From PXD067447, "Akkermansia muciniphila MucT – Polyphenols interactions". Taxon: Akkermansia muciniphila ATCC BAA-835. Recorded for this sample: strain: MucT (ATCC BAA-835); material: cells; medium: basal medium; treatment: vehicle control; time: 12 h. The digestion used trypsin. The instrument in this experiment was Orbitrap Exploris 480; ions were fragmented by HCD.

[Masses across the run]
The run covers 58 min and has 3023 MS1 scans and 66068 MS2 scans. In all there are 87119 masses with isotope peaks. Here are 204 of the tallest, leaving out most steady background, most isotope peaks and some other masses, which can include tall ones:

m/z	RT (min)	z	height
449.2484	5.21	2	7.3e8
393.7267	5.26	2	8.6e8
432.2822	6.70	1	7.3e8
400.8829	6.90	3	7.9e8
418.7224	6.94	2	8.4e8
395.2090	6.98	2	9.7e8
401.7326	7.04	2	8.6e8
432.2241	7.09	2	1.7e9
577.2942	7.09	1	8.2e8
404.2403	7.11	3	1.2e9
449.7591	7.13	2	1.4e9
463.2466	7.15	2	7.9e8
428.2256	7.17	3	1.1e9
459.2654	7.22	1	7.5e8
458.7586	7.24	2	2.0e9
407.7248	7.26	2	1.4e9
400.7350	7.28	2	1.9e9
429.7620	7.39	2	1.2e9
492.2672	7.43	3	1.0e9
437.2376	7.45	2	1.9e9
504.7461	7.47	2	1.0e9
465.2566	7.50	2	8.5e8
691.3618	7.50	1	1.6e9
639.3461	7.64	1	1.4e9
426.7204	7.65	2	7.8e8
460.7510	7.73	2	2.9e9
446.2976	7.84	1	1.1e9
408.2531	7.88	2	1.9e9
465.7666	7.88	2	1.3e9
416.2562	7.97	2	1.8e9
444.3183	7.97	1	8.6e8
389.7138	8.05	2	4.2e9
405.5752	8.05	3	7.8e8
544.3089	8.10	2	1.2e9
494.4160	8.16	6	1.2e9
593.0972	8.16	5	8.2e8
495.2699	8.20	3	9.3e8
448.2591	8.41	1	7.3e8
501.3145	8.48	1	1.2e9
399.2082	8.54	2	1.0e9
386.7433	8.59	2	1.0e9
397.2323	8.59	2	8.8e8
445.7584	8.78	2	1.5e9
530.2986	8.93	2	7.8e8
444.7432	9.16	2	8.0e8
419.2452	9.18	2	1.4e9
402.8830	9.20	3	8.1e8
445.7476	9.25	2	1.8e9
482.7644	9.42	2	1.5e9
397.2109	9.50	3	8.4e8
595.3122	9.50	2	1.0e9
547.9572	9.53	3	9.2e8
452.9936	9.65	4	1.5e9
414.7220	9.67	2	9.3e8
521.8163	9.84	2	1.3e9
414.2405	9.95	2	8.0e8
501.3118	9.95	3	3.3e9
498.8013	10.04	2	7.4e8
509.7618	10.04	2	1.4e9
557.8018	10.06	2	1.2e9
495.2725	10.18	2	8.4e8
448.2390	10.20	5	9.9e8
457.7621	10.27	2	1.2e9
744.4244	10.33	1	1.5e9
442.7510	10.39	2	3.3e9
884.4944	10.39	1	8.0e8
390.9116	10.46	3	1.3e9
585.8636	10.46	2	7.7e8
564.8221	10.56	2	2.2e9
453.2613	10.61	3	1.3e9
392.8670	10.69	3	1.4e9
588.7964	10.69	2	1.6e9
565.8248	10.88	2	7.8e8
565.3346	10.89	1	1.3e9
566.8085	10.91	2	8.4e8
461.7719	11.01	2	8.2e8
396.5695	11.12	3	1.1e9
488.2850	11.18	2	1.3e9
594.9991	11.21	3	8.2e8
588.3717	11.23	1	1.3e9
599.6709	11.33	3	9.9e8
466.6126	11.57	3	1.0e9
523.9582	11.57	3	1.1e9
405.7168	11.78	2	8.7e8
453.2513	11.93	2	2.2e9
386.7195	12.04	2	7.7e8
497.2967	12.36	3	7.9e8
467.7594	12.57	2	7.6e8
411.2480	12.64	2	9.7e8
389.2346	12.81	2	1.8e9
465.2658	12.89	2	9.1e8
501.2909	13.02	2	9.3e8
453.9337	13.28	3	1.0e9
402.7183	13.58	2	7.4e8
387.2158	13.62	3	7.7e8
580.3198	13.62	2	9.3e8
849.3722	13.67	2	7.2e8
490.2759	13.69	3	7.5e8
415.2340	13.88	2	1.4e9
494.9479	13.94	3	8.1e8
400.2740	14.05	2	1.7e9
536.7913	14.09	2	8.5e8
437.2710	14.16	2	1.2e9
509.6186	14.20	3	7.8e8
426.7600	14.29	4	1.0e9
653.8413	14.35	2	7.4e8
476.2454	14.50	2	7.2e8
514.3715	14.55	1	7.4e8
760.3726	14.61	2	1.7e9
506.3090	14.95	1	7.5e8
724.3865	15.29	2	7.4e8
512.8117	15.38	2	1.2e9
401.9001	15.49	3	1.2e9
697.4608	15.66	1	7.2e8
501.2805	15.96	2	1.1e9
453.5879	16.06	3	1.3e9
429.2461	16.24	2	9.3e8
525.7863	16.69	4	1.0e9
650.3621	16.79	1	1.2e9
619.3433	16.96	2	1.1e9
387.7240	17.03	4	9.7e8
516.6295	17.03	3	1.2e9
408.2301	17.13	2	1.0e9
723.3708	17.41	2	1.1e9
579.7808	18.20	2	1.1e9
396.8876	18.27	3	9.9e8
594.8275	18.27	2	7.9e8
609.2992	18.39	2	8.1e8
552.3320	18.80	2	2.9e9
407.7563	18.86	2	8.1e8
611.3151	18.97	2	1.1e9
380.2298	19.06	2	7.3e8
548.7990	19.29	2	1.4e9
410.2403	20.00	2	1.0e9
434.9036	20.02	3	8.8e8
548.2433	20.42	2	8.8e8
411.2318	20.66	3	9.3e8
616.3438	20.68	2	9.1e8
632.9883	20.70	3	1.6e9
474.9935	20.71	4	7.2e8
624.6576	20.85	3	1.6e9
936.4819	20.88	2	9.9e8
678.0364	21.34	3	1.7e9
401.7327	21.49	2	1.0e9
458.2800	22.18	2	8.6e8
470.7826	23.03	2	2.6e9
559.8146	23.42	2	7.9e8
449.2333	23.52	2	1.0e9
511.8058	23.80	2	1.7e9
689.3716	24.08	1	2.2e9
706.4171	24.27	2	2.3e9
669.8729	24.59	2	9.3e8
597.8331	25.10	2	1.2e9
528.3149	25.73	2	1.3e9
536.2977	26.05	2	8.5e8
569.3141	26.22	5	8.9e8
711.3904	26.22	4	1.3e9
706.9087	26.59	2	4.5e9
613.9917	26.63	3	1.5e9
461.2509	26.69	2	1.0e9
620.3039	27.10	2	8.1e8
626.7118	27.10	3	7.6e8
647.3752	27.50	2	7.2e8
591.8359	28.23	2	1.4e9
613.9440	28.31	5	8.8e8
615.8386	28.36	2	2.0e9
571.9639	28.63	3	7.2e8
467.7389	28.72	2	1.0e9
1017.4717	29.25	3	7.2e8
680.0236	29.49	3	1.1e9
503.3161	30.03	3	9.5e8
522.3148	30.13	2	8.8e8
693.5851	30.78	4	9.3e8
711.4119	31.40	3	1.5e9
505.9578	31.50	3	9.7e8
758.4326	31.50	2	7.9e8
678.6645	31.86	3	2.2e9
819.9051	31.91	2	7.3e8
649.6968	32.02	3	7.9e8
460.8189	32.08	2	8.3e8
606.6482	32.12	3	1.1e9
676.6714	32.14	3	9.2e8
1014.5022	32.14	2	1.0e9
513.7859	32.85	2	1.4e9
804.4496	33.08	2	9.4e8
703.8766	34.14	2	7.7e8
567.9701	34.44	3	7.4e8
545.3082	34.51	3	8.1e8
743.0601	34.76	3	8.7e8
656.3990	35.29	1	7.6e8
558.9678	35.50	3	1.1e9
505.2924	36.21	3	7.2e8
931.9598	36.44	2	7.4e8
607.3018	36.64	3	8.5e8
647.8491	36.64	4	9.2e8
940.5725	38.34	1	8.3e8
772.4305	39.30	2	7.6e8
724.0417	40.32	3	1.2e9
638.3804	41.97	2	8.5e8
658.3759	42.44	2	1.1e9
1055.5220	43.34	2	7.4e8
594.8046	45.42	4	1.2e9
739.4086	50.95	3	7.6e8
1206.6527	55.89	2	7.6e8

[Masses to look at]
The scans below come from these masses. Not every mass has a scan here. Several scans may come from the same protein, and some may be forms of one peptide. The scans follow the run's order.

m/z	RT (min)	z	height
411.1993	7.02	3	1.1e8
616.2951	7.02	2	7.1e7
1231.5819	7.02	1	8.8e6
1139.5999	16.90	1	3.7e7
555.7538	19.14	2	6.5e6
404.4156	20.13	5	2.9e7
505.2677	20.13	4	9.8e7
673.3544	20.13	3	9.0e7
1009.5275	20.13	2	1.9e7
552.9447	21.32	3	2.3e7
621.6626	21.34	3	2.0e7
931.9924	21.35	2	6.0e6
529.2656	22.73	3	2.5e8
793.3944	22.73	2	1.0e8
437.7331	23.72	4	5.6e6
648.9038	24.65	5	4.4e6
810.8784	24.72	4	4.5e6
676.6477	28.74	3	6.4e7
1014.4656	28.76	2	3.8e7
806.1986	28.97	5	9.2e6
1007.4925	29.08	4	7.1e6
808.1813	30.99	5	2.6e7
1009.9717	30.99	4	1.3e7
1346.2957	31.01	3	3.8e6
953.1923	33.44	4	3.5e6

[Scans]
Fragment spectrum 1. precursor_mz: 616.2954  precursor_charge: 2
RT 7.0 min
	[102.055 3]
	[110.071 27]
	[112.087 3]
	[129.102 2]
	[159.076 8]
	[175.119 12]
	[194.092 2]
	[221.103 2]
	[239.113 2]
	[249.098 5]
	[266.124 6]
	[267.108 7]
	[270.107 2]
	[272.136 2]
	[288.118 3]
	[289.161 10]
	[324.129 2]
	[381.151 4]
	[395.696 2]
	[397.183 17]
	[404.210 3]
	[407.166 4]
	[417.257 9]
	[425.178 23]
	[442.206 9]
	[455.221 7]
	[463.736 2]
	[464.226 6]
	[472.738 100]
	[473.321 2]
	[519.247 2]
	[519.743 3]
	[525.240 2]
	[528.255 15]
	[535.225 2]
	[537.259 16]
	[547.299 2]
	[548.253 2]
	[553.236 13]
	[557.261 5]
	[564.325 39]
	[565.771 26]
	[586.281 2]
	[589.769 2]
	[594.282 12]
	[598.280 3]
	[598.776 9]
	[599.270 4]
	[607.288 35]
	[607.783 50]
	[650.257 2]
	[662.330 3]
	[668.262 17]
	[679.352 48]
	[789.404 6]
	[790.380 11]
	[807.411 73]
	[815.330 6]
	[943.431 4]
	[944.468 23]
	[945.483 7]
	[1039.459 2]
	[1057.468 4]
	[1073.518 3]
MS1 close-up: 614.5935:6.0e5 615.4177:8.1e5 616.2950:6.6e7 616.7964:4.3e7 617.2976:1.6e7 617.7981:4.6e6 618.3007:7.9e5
Best candidate: TGEHQDFKNR
Conf.: secure, 99%
Other candidates: none
Matched peaks: 175.119: y1, 289.161: y2, 417.257: y3, 564.325: y4, 679.352: y5, 807.411: y6, 404.210: y6 2+, 944.468: y7, 472.738: y7 2+, 1073.518: y8, 537.259: y8 2+, 565.771: y9 2+, 159.076: b2, 288.118: b3, 425.178: b4, 553.236: b5, 668.262: b6, 815.330: b7, 943.431: b8, 1057.468: b9, 272.136: y2-NH3, 547.299: y4-NH3, 662.330: y5-NH3, 789.404: y6-H2O, 790.380: y6-NH3, 395.696: y6-NH3 2+, 463.736: y7-H2O 2+, 464.226: y7-NH3 2+, 528.255: y8-H2O 2+, 557.261: y9-NH3 2+, 270.107: b3-H2O, 407.166: b4-H2O, 535.225: b5-H2O, 650.257: b6-H2O, 1039.459: b9-H2O, 397.183: a4, 525.240: a5, 607.288: p-H2O 2+, 607.783: p-NH3 2+, 239.113: int(EH-CO), 249.098: int(EH-H2O), 266.124: int(HQ), 267.108: int(EH), 324.129: int(GEH), 381.151: int(HQD), 102.055: immonium E, 110.071: immonium H, 112.087: immonium R-NH3

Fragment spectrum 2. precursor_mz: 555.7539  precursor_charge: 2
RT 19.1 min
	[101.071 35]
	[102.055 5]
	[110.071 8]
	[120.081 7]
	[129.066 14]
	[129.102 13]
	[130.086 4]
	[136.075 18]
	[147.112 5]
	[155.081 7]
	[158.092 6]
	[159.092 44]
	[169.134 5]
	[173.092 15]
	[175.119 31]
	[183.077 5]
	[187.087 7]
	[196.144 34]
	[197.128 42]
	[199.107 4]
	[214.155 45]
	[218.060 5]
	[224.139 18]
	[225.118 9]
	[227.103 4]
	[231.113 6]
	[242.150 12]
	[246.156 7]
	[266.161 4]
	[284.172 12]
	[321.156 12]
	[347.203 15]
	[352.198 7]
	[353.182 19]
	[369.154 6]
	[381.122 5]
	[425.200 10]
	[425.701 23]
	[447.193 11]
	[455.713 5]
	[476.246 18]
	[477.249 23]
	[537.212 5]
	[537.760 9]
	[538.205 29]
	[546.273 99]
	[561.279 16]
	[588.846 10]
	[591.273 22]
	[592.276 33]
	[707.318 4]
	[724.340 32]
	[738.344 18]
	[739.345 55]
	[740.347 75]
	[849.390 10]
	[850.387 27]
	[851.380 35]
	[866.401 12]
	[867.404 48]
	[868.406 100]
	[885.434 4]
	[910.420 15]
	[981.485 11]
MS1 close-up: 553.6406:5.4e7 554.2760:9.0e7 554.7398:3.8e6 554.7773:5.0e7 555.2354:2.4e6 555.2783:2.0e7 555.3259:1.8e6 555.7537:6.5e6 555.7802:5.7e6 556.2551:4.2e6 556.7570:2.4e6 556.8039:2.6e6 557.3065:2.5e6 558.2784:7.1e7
Best candidate: EAWYNYHK
Conf.: secure, 99%
Other candidates: none
Matched peaks: 147.112: y1, 284.172: y2, 561.279: y4, 724.340: y5, 910.420: y6, 455.713: y6 2+, 129.102: y1-H2O, 130.086: y1-NH3, 266.161: y2-H2O, 707.318: y5-NH3, 183.077: b2-H2O, 369.154: b3-H2O, 102.055: a1, 173.092: a2, 110.071: immonium H, 136.075: immonium Y, 159.092: immonium W
Looks chimeric with: QIQFDETAR (2+), giving 175.119: y1, 242.150: b2, 246.156: y2, 347.203: y3, 476.246: y4, 591.273: y5, 738.344: y6, 866.401: y7

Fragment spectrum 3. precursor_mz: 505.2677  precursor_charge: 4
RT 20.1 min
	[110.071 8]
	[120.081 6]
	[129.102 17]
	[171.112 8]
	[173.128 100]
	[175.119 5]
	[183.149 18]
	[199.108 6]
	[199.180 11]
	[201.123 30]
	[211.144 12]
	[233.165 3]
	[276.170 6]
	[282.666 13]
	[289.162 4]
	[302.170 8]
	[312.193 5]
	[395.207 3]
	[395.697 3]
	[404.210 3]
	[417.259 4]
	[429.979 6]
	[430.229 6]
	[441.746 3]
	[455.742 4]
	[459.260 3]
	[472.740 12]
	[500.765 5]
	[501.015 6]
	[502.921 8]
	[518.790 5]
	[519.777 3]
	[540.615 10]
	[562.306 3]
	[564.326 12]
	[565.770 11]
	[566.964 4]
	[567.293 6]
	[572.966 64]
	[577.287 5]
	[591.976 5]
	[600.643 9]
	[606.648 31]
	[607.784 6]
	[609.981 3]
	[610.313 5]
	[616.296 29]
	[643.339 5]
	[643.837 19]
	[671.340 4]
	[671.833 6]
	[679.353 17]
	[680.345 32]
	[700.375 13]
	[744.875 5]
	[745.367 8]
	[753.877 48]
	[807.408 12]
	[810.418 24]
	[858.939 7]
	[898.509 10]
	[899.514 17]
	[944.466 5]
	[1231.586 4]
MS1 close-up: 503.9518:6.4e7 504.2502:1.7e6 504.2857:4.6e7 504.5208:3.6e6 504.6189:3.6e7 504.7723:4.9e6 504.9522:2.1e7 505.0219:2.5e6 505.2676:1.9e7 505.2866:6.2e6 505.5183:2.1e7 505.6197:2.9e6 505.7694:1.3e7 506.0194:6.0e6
Compared with scan 1, this peptide measures about 786.47 Da heavier. Shared peaks include that scan's y3, y4, y5, y6, y6 2+, y7, y7 2+ and y9 2+.
Best candidate: SLTPLFKTGEHQDFKNR
Conf.: secure, 99%
Other candidates: none
Matched peaks: 175.119: y1, 289.162: y2, 417.259: y3, 564.326: y4, 282.666: y4 2+, 679.353: y5, 807.408: y6, 404.210: y6 2+, 944.466: y7, 472.740: y7 2+, 565.770: y9 2+, 1231.586: y10, 616.296: y10 2+, 680.345: y11 2+, 753.877: y12 2+, 502.921: y12 3+, 810.418: y13 2+, 540.615: y13 3+, 858.939: y14 2+, 572.966: y14 3+, 429.979: y14 4+, 606.648: y15 3+, 201.123: b2, 302.170: b3, 395.207: y6-H2O 2+, 395.697: y6-NH3 2+, 607.784: y10-NH3 2+, 671.340: y11-H2O 2+, 671.833: y11-NH3 2+, 744.875: y12-H2O 2+, 745.367: y12-NH3 2+, 173.128: a2, 500.765: p-H2O 4+, 501.015: p-NH3 4+, 171.112: int(TP-CO), 183.149: int(PL-CO), 199.108: int(TP), 211.144: int(PL), 276.170: int(FK), 312.193: int(LTP), 459.260: int(TPLF), 110.071: immonium H, 120.081: immonium F, 430.229: y14 4+ isotope

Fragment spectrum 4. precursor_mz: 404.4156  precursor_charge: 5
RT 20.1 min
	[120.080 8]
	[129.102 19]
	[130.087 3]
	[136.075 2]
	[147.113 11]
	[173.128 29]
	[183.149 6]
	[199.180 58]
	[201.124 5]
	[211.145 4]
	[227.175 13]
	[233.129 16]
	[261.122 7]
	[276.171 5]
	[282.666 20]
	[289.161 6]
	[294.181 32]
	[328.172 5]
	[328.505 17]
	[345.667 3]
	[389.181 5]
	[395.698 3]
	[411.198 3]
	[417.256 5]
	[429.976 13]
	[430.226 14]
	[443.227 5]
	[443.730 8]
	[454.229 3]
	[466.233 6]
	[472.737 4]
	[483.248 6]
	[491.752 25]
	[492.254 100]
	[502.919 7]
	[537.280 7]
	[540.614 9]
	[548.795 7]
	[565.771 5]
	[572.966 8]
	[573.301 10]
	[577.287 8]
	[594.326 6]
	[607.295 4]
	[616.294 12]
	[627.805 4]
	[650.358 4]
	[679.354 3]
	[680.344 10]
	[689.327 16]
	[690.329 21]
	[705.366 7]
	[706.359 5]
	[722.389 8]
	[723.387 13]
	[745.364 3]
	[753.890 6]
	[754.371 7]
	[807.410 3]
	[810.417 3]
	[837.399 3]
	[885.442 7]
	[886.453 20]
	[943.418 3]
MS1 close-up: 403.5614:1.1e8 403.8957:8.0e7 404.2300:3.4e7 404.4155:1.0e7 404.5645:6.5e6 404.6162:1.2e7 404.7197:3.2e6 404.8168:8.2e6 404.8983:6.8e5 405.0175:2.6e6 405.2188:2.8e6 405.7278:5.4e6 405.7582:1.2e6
Same neutral mass as scan 3, in a different charge state and at about the same time. Shared peaks include that scan's y7 2+, y9 2+, y10 2+, y11 2+, y12 3+, y13 2+, y13 3+ and y14 3+.
Best candidate: SLTPLFKTGEHQDFKNR
Conf.: secure, 99%
Other candidates: none
Matched peaks: 289.161: y2, 417.256: y3, 282.666: y4 2+, 679.354: y5, 807.410: y6, 472.737: y7 2+, 565.771: y9 2+, 616.294: y10 2+, 411.198: y10 3+, 680.344: y11 2+, 502.919: y12 3+, 810.417: y13 2+, 540.614: y13 3+, 572.966: y14 3+, 201.124: b2, 395.698: y6-NH3 2+, 607.295: y10-H2O 2+, 745.364: y12-NH3 2+, 173.128: a2, 120.080: immonium F, 573.301: y14 3+ isotope

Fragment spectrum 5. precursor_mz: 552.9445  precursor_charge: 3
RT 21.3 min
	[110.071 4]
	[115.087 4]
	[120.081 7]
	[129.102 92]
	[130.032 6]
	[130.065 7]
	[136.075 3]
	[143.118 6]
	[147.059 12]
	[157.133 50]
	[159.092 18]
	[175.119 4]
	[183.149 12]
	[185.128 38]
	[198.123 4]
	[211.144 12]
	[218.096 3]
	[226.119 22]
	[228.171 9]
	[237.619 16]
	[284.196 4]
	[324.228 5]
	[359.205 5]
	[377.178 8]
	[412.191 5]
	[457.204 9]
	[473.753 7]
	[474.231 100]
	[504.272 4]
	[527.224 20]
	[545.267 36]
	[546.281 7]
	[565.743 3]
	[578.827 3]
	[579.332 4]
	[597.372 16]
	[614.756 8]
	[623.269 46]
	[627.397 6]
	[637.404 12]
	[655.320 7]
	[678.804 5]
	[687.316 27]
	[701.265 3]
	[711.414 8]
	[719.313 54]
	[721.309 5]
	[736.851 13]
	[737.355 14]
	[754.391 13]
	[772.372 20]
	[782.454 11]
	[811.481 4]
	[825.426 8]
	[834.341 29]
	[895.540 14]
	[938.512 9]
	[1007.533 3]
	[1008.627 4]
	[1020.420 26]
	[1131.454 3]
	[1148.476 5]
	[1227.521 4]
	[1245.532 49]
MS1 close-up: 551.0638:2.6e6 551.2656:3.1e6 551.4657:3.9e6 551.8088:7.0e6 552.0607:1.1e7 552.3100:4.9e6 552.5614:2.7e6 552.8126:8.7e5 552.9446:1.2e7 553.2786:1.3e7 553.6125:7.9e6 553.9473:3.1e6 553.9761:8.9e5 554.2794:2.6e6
Best candidate: LAVKPQWDC[Propionamide]APSRD
Conf.: probable, 90%
Other candidates: none
Matched peaks: 377.178: y3, 474.231: y4, 237.619: y4 2+, 545.267: y5, 719.313: y6, 834.341: y7, 1020.420: y8, 1148.476: y9, 1245.532: y10, 623.269: y10 2+, 687.316: y11 2+, 736.851: y12 2+, 772.372: y13 2+, 185.128: b2, 284.196: b3, 637.404: b6, 938.512: b8, 457.204: y4-NH3, 1131.454: y9-NH3, 565.743: y9-H2O 2+, 1227.521: y10-H2O, 614.756: y10-NH3 2+, 678.804: y11-NH3 2+, 157.133: a2, 198.123: int(PQ-CO), 226.119: int(PQ), 228.171: int(VK), 527.224: int(PQWD), 159.092: immonium W, 737.355: y12 2+ isotope

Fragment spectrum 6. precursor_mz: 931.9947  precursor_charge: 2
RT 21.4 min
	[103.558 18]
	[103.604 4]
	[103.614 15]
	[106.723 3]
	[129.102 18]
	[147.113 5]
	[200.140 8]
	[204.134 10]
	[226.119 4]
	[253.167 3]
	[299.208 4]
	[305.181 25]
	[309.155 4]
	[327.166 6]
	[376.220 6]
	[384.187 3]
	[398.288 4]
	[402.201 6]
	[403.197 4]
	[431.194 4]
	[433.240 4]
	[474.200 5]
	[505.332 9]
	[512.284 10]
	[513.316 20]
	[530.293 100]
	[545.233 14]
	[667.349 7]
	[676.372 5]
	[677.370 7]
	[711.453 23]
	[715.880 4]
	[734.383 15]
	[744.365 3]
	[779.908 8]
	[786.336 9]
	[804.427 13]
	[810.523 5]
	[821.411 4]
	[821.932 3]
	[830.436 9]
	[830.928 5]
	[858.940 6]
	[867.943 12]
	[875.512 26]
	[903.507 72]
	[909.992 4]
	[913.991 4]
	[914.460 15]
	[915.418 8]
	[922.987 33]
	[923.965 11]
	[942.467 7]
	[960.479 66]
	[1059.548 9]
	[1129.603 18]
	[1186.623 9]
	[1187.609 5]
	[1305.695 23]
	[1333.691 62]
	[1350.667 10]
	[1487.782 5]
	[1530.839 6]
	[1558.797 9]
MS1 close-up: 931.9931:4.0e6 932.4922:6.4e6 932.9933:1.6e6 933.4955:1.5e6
Best candidate: LRKDYQVPEGFPGATGK
Conf.: secure, 99%
Other candidates: none
Matched peaks: 147.113: y1, 204.134: y2, 305.181: y3, 376.220: y4, 433.240: y5, 530.293: y6, 677.370: y7, 734.383: y8, 960.479: y10, 1059.548: y11, 1187.609: y12, 1350.667: y13, 398.288: b3, 513.316: b4, 676.372: b5, 804.427: b6, 903.507: b7, 1129.603: b9, 1186.623: b10, 1333.691: b11, 667.349: b11 2+, 715.880: b12 2+, 1487.782: b13, 1558.797: b14, 779.908: b14 2+, 830.436: b15 2+, 858.940: b16 2+, 129.102: y1-H2O, 512.284: y6-H2O, 942.467: y10-H2O, 253.167: b2-NH3, 875.512: a7, 1305.695: a11, 922.987: p-H2O 2+, 226.119: int(PGA), 327.166: int(PGAT), 384.187: int(PGATG), 431.194: int(PEGF)

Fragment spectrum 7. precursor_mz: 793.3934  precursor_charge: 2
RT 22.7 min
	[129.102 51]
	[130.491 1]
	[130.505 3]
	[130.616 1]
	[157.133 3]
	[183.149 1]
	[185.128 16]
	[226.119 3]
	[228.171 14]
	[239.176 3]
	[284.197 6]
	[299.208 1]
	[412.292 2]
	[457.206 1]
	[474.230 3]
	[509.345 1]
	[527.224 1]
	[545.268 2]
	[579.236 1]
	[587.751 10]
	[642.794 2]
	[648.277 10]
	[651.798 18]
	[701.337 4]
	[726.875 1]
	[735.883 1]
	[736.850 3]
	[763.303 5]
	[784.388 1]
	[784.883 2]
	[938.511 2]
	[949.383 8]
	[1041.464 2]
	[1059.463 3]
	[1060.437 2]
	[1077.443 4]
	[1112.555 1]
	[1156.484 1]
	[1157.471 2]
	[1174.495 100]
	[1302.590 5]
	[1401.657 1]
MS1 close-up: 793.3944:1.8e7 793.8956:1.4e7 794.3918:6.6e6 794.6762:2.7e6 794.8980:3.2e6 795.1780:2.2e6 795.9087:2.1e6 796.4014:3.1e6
Against scan 5, the neutral mass is about 71.04 Da lighter. Recurring here: scan 5's b2, b3, b8, y4 and y5. Shifted by that mass: that scan's y6 to 648.277, y7 to 763.303, y8 to 949.383, y9 to 1077.443, y10 to 1174.495.
Best candidate: LAVKPQWDCAPSRD
Conf.: secure, 99%
Other candidates: none
Matched peaks: 474.230: y4, 545.268: y5, 648.277: y6, 763.303: y7, 949.383: y8, 1077.443: y9, 1174.495: y10, 587.751: y10 2+, 1302.590: y11, 651.798: y11 2+, 1401.657: y12, 701.337: y12 2+, 736.850: y13 2+, 185.128: b2, 284.197: b3, 412.292: b4, 509.345: b5, 938.511: b8, 1112.555: b10, 726.875: b13 2+, 457.206: y4-NH3, 1156.484: y10-H2O, 1157.471: y10-NH3, 579.236: y10-NH3 2+, 642.794: y11-H2O 2+, 157.133: a2, 784.388: p-H2O 2+, 784.883: p-NH3 2+, 226.119: int(PQ), 228.171: int(VK), 299.208: int(AVK), 527.224: int(PQWD)

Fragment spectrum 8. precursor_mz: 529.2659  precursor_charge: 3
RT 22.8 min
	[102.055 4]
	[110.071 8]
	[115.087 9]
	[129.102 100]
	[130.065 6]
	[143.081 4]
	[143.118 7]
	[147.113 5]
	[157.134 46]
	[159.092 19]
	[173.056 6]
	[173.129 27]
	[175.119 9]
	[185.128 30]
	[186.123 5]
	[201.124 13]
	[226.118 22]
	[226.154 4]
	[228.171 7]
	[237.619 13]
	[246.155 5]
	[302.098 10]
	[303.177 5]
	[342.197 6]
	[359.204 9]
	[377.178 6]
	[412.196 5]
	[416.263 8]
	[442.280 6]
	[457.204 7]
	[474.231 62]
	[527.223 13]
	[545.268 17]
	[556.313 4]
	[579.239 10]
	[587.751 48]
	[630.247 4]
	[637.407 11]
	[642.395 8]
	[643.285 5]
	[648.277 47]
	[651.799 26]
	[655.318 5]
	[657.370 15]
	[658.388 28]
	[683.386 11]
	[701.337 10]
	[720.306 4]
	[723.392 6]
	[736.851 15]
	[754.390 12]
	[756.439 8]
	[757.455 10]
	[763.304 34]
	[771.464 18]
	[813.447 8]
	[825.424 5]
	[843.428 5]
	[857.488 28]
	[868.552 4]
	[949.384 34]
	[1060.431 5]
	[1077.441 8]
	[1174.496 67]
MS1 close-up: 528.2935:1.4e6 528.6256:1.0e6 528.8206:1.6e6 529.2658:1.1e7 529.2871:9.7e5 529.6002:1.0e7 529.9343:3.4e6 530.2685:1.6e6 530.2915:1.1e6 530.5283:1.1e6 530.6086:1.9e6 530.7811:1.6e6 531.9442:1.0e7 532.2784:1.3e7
The same neutral mass as scan 7, in a different charge state and at about the same time. The peaks in common include scan 7's y7, y8, y9, y10, y10 2+, y11 2+, y12 2+ and y13 2+.
Best candidate: LAVKPQWDCAPSRD
Conf.: secure, 99%
Other candidates: none
Matched peaks: 377.178: y3, 474.231: y4, 237.619: y4 2+, 545.268: y5, 648.277: y6, 763.304: y7, 949.384: y8, 1077.441: y9, 1174.496: y10, 587.751: y10 2+, 651.799: y11 2+, 701.337: y12 2+, 736.851: y13 2+, 185.128: b2, 637.407: b6, 457.204: y4-NH3, 579.239: y10-NH3 2+, 643.285: y11-NH3 2+, 157.134: a2, 226.118: int(PQ), 226.154: int(KP), 228.171: int(VK), 412.196: int(PQW), 527.223: int(PQWD), 159.092: immonium W

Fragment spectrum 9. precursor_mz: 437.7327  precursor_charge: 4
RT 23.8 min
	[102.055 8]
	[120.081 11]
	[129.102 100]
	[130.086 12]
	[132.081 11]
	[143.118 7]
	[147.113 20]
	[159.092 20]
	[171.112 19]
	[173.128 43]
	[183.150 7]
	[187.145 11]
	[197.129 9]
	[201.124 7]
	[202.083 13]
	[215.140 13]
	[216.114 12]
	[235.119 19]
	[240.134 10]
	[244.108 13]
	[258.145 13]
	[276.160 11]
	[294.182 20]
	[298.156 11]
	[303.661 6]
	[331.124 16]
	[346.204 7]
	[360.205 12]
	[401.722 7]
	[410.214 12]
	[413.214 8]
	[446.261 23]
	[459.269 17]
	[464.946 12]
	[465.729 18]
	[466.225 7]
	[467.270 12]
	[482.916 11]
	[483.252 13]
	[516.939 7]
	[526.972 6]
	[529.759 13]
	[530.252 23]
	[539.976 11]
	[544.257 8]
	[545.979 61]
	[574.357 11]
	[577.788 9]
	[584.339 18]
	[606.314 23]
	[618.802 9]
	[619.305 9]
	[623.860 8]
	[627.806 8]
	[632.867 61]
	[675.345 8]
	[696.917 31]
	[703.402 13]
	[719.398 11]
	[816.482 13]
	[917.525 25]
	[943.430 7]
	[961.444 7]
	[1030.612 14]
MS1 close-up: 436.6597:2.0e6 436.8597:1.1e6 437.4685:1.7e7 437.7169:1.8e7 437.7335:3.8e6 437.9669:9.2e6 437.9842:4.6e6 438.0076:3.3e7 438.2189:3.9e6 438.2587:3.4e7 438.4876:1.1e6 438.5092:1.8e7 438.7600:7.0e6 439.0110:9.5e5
Against scan 4, the neutral mass is about 270.14 Da lighter. Shared peaks include scan 4's b2. Moved by the same mass, divided by the ion's charge: that scan's y3 to 147.113 (y1 here), y13 2+ to 675.345 (y11 2+ here), y14 3+ to 482.916 (y12 3+ here).
Best candidate: SLTPLFKTGEHQDFK
Conf.: secure, 99%
Other candidates: none
Matched peaks: 147.113: y1, 294.182: y2, 961.444: y8, 618.802: y10 2+, 675.345: y11 2+, 482.916: y12 3+, 201.124: b2, 129.102: y1-H2O, 130.086: y1-NH3, 943.430: y8-H2O, 173.128: a2, 102.055: immonium E, 120.081: immonium F, 483.252: y12 3+ isotope, 619.305: y10 2+ isotope
Looks chimeric with: LGWKPHITLEKGLEK (4+), giving 171.112: b2, 446.261: y4, 574.357: y5, 703.402: y6, 719.398: b6, 816.482: y7, 917.525: y8, 1030.612: y9

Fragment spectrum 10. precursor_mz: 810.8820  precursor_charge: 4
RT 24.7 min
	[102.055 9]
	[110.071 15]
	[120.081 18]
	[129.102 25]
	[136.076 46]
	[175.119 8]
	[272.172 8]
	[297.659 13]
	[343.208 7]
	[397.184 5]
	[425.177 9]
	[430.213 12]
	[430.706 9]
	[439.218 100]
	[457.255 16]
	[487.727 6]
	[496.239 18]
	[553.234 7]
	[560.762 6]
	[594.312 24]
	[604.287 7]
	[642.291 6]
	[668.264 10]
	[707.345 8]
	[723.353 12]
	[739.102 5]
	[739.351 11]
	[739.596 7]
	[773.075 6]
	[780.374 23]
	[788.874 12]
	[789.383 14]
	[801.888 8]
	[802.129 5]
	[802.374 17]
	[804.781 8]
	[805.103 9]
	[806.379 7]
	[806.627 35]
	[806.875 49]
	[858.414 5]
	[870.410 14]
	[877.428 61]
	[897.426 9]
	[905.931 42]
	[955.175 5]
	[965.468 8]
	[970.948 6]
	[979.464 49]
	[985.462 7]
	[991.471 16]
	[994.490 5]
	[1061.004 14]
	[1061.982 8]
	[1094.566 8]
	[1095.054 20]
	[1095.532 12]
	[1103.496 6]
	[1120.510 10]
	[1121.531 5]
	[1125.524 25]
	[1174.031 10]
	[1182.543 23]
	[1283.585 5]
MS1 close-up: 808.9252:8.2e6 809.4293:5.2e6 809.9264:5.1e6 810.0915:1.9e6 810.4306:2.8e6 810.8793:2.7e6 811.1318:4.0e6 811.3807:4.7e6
Compared with scan 1, this peptide measures about 2008.92 Da heavier. The peaks in common include scan 1's b4, b5, b6 and y1.
Best candidate: TGEHQDFKNRSLYYAFYENPGEHNAPR
Conf.: secure, 99%
Other candidates: none
Matched peaks: 175.119: y1, 272.172: y2, 343.208: y3, 457.255: y4, 594.312: y5, 297.659: y5 2+, 723.353: y6, 780.374: y7, 877.428: y8, 439.218: y8 2+, 991.471: y9, 496.239: y9 2+, 1120.510: y10, 560.762: y10 2+, 1283.585: y11, 642.291: y11 2+, 970.948: y16 2+, 858.414: y21 3+, 739.102: y24 4+, 425.177: b4, 553.234: b5, 668.264: b6, 707.345: b12 2+, 788.874: b13 2+, 870.410: b14 2+, 905.931: b15 2+, 604.287: b15 3+, 979.464: b16 2+, 1061.004: b17 2+, 1125.524: b18 2+, 1182.543: b19 2+, 430.213: y8-H2O 2+, 430.706: y8-NH3 2+, 487.727: y9-NH3 2+, 1103.496: y10-NH3, 897.426: b15-NH3 2+, 1174.031: b19-NH3 2+, 397.184: a4, 806.379: p-H2O 4+, 806.627: p-NH3 4+, 102.055: immonium E, 110.071: immonium H, 120.081: immonium F, 136.076: immonium Y, 739.351: y24 4+ isotope, 739.596: y24 4+ 2nd isotope, 806.875: p-NH3 4+ isotope

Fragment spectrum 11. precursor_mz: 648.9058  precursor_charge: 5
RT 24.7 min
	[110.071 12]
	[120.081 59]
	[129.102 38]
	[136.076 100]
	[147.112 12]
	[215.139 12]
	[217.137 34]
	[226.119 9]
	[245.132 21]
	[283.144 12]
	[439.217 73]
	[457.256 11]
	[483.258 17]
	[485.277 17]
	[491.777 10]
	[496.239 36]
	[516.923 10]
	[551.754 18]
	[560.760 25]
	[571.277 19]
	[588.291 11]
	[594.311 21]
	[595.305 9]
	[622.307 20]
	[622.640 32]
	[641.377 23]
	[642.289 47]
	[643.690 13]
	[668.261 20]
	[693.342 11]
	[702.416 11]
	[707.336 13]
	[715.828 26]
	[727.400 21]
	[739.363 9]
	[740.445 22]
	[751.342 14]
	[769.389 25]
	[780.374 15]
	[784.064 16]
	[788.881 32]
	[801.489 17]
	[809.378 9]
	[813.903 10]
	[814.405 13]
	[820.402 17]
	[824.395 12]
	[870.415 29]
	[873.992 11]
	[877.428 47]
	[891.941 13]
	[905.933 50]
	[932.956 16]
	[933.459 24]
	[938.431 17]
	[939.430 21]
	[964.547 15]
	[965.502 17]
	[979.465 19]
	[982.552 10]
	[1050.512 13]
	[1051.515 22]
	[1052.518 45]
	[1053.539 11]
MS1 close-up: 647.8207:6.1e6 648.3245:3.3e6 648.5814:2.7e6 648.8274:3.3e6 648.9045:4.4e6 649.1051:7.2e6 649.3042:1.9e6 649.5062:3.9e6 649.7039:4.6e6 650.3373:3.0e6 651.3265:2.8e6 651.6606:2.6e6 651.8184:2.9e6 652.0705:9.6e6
The same neutral mass as scan 10, in a different charge state and at about the same time. Shared peaks include that scan's y4, y5, y7, y8, y8 2+, y9 2+, y10 2+ and y11 2+.
Best candidate: TGEHQDFKNRSLYYAFYENPGEHNAPR
Conf.: secure, 99%
Other candidates: none
Matched peaks: 457.256: y4, 594.311: y5, 780.374: y7, 877.428: y8, 439.217: y8 2+, 496.239: y9 2+, 560.760: y10 2+, 642.289: y11 2+, 715.828: y12 2+, 751.342: y13 2+, 809.378: y20 3+, 939.430: y23 3+, 668.261: b6, 707.336: b12 2+, 788.881: b13 2+, 870.415: b14 2+, 905.933: b15 2+, 979.465: b16 2+, 551.754: y10-H2O 2+, 110.071: immonium H, 120.081: immonium F, 136.076: immonium Y

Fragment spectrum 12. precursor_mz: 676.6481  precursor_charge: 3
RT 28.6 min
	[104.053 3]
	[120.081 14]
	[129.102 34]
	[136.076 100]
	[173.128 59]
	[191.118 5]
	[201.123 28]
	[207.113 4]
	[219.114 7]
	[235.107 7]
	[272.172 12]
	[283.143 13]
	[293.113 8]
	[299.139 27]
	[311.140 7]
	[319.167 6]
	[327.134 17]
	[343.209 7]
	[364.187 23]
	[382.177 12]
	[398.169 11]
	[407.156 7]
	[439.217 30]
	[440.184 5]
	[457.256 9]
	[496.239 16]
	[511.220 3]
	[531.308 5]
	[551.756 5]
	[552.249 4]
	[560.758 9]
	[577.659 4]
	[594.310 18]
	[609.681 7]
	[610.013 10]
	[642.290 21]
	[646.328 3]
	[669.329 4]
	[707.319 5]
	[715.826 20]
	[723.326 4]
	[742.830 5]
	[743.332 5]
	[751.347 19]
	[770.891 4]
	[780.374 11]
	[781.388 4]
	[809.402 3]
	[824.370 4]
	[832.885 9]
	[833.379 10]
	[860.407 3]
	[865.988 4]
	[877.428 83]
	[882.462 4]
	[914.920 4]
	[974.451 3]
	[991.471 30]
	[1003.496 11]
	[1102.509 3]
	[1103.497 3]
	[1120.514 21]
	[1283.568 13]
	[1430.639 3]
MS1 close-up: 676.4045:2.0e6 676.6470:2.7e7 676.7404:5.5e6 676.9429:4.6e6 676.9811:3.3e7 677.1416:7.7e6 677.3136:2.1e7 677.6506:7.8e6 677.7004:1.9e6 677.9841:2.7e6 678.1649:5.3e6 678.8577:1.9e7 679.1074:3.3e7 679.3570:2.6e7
Compared with scan 11, the neutral mass is about 1212.57 Da lighter. Shared peaks include that scan's y7, y8, y8 2+, y9 2+, y10 2+, y11 2+, y12 2+ and y13 2+.
Best candidate: SLYYAFYENPGEHNAPR
Conf.: secure, 99%
Other candidates: none
Matched peaks: 272.172: y2, 343.209: y3, 457.256: y4, 594.310: y5, 780.374: y7, 877.428: y8, 439.217: y8 2+, 991.471: y9, 496.239: y9 2+, 1120.514: y10, 560.758: y10 2+, 1283.568: y11, 642.290: y11 2+, 1430.639: y12, 715.826: y12 2+, 751.347: y13 2+, 201.123: b2, 364.187: b3, 382.177: y7-NH3 2+, 860.407: y8-NH3, 974.451: y9-NH3, 1102.509: y10-H2O, 551.756: y10-H2O 2+, 552.249: y10-NH3 2+, 707.319: y12-NH3 2+, 742.830: y13-NH3 2+, 824.370: y14-NH3 2+, 173.128: a2, 191.118: int(AF-CO), 207.113: int(YA-CO), 219.114: int(AF), 235.107: int(YA), 283.143: int(FY-CO), 293.113: int(YE), 299.139: int(YY-CO), 311.140: int(FY), 327.134: int(YY), 398.169: int(YYA), 407.156: int(YEN), 440.184: int(FYE), 511.220: int(AFYE), 120.081: immonium F, 136.076: immonium Y, 743.332: y13-NH3 2+ isotope

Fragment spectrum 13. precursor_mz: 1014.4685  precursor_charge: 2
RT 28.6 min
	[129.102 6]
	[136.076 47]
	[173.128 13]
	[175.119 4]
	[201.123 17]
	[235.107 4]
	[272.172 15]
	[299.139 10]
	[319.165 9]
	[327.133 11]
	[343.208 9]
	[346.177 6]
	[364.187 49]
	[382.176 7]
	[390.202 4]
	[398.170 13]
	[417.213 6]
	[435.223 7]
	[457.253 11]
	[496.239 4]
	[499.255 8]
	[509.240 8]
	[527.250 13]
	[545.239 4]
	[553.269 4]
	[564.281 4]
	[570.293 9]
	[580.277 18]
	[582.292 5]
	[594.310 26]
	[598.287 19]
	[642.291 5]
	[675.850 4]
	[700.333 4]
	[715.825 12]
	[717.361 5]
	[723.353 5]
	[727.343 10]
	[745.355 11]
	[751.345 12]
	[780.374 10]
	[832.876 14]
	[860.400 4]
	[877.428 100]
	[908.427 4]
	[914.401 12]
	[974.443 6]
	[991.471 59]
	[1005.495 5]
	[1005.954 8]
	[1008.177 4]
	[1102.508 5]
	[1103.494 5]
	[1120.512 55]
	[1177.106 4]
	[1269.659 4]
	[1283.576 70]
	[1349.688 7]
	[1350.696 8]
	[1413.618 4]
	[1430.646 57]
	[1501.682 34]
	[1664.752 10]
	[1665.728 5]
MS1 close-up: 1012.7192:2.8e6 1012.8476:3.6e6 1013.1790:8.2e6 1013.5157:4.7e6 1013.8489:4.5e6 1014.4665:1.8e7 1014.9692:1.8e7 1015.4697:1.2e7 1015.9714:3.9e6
The same neutral mass as scan 12, in a different charge state and at about the same time. The peaks in common include scan 12's y9, y9 2+, y10, y11, y11 2+, y12, y12 2+ and y13 2+.
Best candidate: SLYYAFYENPGEHNAPR
Conf.: secure, 99%
Other candidates: none
Matched peaks: 175.119: y1, 272.172: y2, 343.208: y3, 457.253: y4, 594.310: y5, 723.353: y6, 780.374: y7, 877.428: y8, 991.471: y9, 496.239: y9 2+, 1120.512: y10, 1283.576: y11, 642.291: y11 2+, 1430.646: y12, 715.825: y12 2+, 1501.682: y13, 751.345: y13 2+, 1664.752: y14, 832.876: y14 2+, 914.401: y15 2+, 201.123: b2, 364.187: b3, 527.250: b4, 598.287: b5, 745.355: b6, 908.427: b7, 860.400: y8-NH3, 974.443: y9-NH3, 1102.508: y10-H2O, 1103.494: y10-NH3, 1413.618: y12-NH3, 346.177: b3-H2O, 509.240: b4-H2O, 580.277: b5-H2O, 727.343: b6-H2O, 173.128: a2, 499.255: a4, 570.293: a5, 717.361: a6, 1005.954: p-NH3 2+, 235.107: int(YA), 299.139: int(YY-CO), 327.133: int(YY), 382.176: int(YAF), 398.170: int(YYA), 545.239: int(YYAF), 136.076: immonium Y

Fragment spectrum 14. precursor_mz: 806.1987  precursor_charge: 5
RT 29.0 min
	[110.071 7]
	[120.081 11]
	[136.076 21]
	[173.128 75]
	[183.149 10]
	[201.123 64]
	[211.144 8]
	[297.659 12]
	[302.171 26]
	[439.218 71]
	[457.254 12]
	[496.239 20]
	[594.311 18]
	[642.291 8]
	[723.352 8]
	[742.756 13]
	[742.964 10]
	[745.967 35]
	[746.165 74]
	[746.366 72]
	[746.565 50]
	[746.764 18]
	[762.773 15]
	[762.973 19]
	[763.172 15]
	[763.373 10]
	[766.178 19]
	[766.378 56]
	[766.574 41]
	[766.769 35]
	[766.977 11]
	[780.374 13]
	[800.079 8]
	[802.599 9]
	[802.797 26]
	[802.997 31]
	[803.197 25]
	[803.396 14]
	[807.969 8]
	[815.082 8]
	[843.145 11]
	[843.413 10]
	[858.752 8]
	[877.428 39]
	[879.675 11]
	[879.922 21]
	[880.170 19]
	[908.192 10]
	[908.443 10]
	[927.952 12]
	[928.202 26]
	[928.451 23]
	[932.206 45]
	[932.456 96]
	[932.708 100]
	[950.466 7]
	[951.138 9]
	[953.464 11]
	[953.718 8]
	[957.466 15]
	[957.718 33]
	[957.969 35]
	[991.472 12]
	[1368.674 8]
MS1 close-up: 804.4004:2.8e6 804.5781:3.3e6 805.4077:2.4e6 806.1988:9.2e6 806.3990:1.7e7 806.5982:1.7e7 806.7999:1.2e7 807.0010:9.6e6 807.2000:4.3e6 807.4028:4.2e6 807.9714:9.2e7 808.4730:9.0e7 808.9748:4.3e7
Against scan 10, the neutral mass is about 786.46 Da heavier. Recurring here: scan 10's y5 2+, y6, y7, y8, y8 2+, y9, y9 2+ and y11 2+.
Best candidate: SLTPLFKTGEHQDFKNRSLYYAFYENPGEHNAPR
Conf.: probable, 90%
Other candidates: none
Matched peaks: 457.254: y4, 594.311: y5, 297.659: y5 2+, 723.352: y6, 780.374: y7, 877.428: y8, 439.218: y8 2+, 991.472: y9, 496.239: y9 2+, 642.291: y11 2+, 745.967: y31 5+, 766.178: y32 5+, 201.123: b2, 302.171: b3, 173.128: a2, 802.599: p-H2O 5+, 802.797: p-NH3 5+, 110.071: immonium H, 120.081: immonium F, 136.076: immonium Y, 746.165: y31 5+ isotope, 746.366: y31 5+ 2nd isotope, 746.565: y31 5+ 3rd isotope, 766.378: y32 5+ isotope, 766.574: y32 5+ 2nd isotope, 766.769: y32 5+ 3rd isotope, 802.997: p-NH3 5+ isotope, 803.197: p-NH3 5+ 2nd isotope, 803.396: p-NH3 5+ 3rd isotope

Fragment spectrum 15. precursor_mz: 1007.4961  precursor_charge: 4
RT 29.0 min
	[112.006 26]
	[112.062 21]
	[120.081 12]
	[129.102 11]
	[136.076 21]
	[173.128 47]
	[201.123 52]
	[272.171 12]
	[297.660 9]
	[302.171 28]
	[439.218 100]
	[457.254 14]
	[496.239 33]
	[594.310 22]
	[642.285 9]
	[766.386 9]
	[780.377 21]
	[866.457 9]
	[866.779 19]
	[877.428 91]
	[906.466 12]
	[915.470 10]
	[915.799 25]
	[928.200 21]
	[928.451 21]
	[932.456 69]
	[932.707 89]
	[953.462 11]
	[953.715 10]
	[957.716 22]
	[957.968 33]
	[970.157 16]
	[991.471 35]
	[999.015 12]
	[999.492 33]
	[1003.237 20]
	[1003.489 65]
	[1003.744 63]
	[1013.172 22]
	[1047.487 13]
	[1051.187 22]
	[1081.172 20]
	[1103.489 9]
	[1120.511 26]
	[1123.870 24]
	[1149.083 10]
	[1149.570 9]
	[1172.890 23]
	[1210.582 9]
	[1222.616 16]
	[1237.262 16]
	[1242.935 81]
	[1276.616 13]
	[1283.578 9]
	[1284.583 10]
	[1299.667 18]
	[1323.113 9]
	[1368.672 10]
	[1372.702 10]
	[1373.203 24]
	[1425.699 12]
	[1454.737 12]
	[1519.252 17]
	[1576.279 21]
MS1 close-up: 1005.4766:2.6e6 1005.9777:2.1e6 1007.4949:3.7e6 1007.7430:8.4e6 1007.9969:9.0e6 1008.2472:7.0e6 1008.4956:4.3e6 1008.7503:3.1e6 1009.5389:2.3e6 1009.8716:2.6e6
Same neutral mass as scan 14, in a different charge state and at about the same time. The peaks in common include that scan's y5, y5 2+, y7, y8, y8 2+, y9, y9 2+ and y11 2+.
Best candidate: SLTPLFKTGEHQDFKNRSLYYAFYENPGEHNAPR
Conf.: probable, 90%
Other candidates: none
Matched peaks: 272.171: y2, 457.254: y4, 594.310: y5, 297.660: y5 2+, 780.377: y7, 877.428: y8, 439.218: y8 2+, 991.471: y9, 496.239: y9 2+, 1120.511: y10, 1283.578: y11, 642.285: y11 2+, 201.123: b2, 302.171: b3, 1454.737: b13, 1372.702: b23 2+, 915.470: b23 3+, 1103.489: y10-NH3, 173.128: a2, 1003.237: p-NH3 4+, 120.081: immonium F, 136.076: immonium Y, 915.799: b23 3+ isotope, 1003.489: p-NH3 4+ isotope, 1003.744: p-NH3 4+ 2nd isotope, 1284.583: y11 isotope, 1373.203: b23 2+ isotope

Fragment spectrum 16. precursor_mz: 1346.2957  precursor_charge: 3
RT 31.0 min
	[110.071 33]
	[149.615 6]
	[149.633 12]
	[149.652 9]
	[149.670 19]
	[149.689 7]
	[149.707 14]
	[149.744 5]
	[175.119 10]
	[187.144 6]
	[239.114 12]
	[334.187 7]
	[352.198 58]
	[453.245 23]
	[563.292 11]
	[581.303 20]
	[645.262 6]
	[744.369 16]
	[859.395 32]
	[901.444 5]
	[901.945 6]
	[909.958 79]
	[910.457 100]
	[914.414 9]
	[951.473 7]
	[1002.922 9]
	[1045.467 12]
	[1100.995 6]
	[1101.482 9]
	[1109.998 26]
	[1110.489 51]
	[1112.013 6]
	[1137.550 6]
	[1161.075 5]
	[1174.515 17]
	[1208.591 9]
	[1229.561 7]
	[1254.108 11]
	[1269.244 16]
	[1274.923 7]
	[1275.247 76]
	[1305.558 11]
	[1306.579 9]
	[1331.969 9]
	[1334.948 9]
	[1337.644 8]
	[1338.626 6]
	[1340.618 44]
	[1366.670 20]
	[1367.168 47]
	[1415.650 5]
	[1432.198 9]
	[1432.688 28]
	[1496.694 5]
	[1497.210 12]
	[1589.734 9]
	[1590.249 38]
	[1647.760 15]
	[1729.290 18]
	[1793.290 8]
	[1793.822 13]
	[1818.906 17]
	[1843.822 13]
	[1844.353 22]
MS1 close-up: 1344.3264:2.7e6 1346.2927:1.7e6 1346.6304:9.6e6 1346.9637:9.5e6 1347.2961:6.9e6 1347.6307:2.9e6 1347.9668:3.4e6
Best candidate: TLHTQYDWEMPEWVRMDPQQKEAWYNYHKAR
Conf.: probable, 90%
Other candidates: none
Matched peaks: 175.119: y1, 951.473: y7, 1137.550: y8, 1208.591: y9, 1337.644: y10, 1818.906: y14, 909.958: y14 2+, 1366.670: y21 2+, 1432.198: y22 2+, 1496.694: y23 2+, 1589.734: y24 2+, 1274.923: y29 3+, 352.198: b3, 453.245: b4, 581.303: b5, 744.369: b6, 859.395: b7, 1045.467: b8, 1174.515: b9, 1305.558: b10, 1109.998: b17 2+, 901.444: y14-NH3 2+, 334.187: b3-H2O, 563.292: b5-H2O, 1100.995: b17-H2O 2+, 1101.482: b17-NH3 2+, 187.144: a2, 1340.618: p-NH3 3+, 239.114: int(HT), 110.071: immonium H, 901.945: y14-NH3 2+ isotope, 910.457: y14 2+ isotope, 1367.168: y21 2+ isotope, 1432.688: y22 2+ isotope

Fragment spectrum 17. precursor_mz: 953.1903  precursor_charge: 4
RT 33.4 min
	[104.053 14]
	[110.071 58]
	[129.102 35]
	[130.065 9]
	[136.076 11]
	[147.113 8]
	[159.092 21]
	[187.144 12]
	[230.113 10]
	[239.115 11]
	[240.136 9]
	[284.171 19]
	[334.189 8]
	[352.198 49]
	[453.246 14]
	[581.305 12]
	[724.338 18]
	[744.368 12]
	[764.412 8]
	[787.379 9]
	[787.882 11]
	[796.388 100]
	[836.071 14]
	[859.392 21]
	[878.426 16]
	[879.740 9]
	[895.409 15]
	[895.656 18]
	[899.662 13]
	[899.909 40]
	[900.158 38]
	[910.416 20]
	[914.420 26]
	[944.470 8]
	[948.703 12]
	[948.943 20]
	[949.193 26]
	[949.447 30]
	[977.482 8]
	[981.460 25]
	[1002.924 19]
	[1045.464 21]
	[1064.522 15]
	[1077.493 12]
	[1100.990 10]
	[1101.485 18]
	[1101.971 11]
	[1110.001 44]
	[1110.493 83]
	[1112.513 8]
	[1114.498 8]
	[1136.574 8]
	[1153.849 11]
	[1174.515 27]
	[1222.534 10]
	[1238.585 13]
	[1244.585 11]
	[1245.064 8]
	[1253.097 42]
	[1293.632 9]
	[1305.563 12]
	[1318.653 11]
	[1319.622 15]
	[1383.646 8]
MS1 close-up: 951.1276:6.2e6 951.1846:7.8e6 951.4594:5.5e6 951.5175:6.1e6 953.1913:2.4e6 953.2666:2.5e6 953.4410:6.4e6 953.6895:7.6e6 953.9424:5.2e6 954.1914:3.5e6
Relative to scan 16, the neutral mass is about 227.13 Da lighter. Shared peaks include scan 16's b4, b5, b6, b7, b8, b9, b10 and b17 2+. Shifted by that mass, divided by the ion's charge: scan 16's y7 to 724.338 (y5 here), y8 to 910.416 (y6 here), y9 to 981.460 (y7 here), y10 to 1110.493 (y8 here), y14 2+ to 796.388 (y12 2+ here).
Best candidate: TLHTQYDWEMPEWVRMDPQQKEAWYNYHK
Conf.: secure, 99%
Other candidates: none
Matched peaks: 147.113: y1, 284.171: y2, 724.338: y5, 910.416: y6, 981.460: y7, 1110.493: y8, 1238.585: y9, 796.388: y12 2+, 1253.097: y19 2+, 352.198: b3, 453.246: b4, 581.305: b5, 744.368: b6, 859.392: b7, 1045.464: b8, 1174.515: b9, 1305.563: b10, 1110.001: b17 2+, 1222.534: b19 2+, 129.102: y1-H2O, 787.379: y12-H2O 2+, 787.882: y12-NH3 2+, 1244.585: y19-NH3 2+, 334.189: b3-H2O, 899.909: b14-H2O 2+, 1100.990: b17-H2O 2+, 1101.485: b17-NH3 2+, 187.144: a2, 948.943: p-NH3 4+, 230.113: int(TQ), 239.115: int(HT), 104.053: immonium M, 110.071: immonium H, 136.076: immonium Y, 159.092: immonium W, 949.193: p-NH3 4+ isotope, 949.447: p-NH3 4+ 2nd isotope

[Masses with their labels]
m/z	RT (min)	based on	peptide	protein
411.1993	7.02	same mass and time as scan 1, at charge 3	TGEHQDFKNR	Sulfatase (B2UQX4)
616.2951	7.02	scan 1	TGEHQDFKNR	Sulfatase (B2UQX4)
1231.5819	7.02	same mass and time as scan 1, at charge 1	TGEHQDFKNR	Sulfatase (B2UQX4)
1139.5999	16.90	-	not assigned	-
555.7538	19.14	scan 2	EAWYNYHK	Sulfatase (B2UQX4)
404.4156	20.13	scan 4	SLTPLFKTGEHQDFKNR	Sulfatase (B2UQX4)
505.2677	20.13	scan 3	SLTPLFKTGEHQDFKNR	Sulfatase (B2UQX4)
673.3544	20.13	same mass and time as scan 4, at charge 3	SLTPLFKTGEHQDFKNR	Sulfatase (B2UQX4)
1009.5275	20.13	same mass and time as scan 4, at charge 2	SLTPLFKTGEHQDFKNR	Sulfatase (B2UQX4)
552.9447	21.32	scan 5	LAVKPQWDC[Propionamide]APSRD	Sulfatase (B2UQX4)
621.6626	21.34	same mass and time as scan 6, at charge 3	LRKDYQVPEGFPGATGK	Sulfatase (B2UQX4)
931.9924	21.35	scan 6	LRKDYQVPEGFPGATGK	Sulfatase (B2UQX4)
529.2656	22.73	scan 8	LAVKPQWDCAPSRD	Sulfatase (B2UQX4)
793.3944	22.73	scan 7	LAVKPQWDCAPSRD	Sulfatase (B2UQX4)
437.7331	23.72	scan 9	SLTPLFKTGEHQDFK	Sulfatase (B2UQX4)
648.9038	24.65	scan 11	TGEHQDFKNRSLYYAFYENPGEHNAPR	Sulfatase (B2UQX4)
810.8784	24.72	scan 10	TGEHQDFKNRSLYYAFYENPGEHNAPR	Sulfatase (B2UQX4)
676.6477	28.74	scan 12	SLYYAFYENPGEHNAPR	Sulfatase (B2UQX4)
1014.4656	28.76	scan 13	SLYYAFYENPGEHNAPR	Sulfatase (B2UQX4)
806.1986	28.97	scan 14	SLTPLFKTGEHQDFKNRSLYYAFYENPGEHNAPR	Sulfatase (B2UQX4)
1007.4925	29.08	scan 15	SLTPLFKTGEHQDFKNRSLYYAFYENPGEHNAPR	Sulfatase (B2UQX4)
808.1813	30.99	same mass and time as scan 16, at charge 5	TLHTQYDWEMPEWVRMDPQQKEAWYNYHKAR	Sulfatase (B2UQX4)
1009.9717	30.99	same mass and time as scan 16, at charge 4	TLHTQYDWEMPEWVRMDPQQKEAWYNYHKAR	Sulfatase (B2UQX4)
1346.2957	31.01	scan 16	TLHTQYDWEMPEWVRMDPQQKEAWYNYHKAR	Sulfatase (B2UQX4)
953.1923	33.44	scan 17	TLHTQYDWEMPEWVRMDPQQKEAWYNYHK	Sulfatase (B2UQX4)

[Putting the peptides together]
- Scans 1, 2, 3, 4, 5, 6, 7, 8, 9, 10, 11, 12, 13, 14, 15, 16 and 17: 11 peptides of Sulfatase (Amuc_1033, B2UQX4). These scans cover residues 297-327, 463-496 and 551-581 of its 581 residues.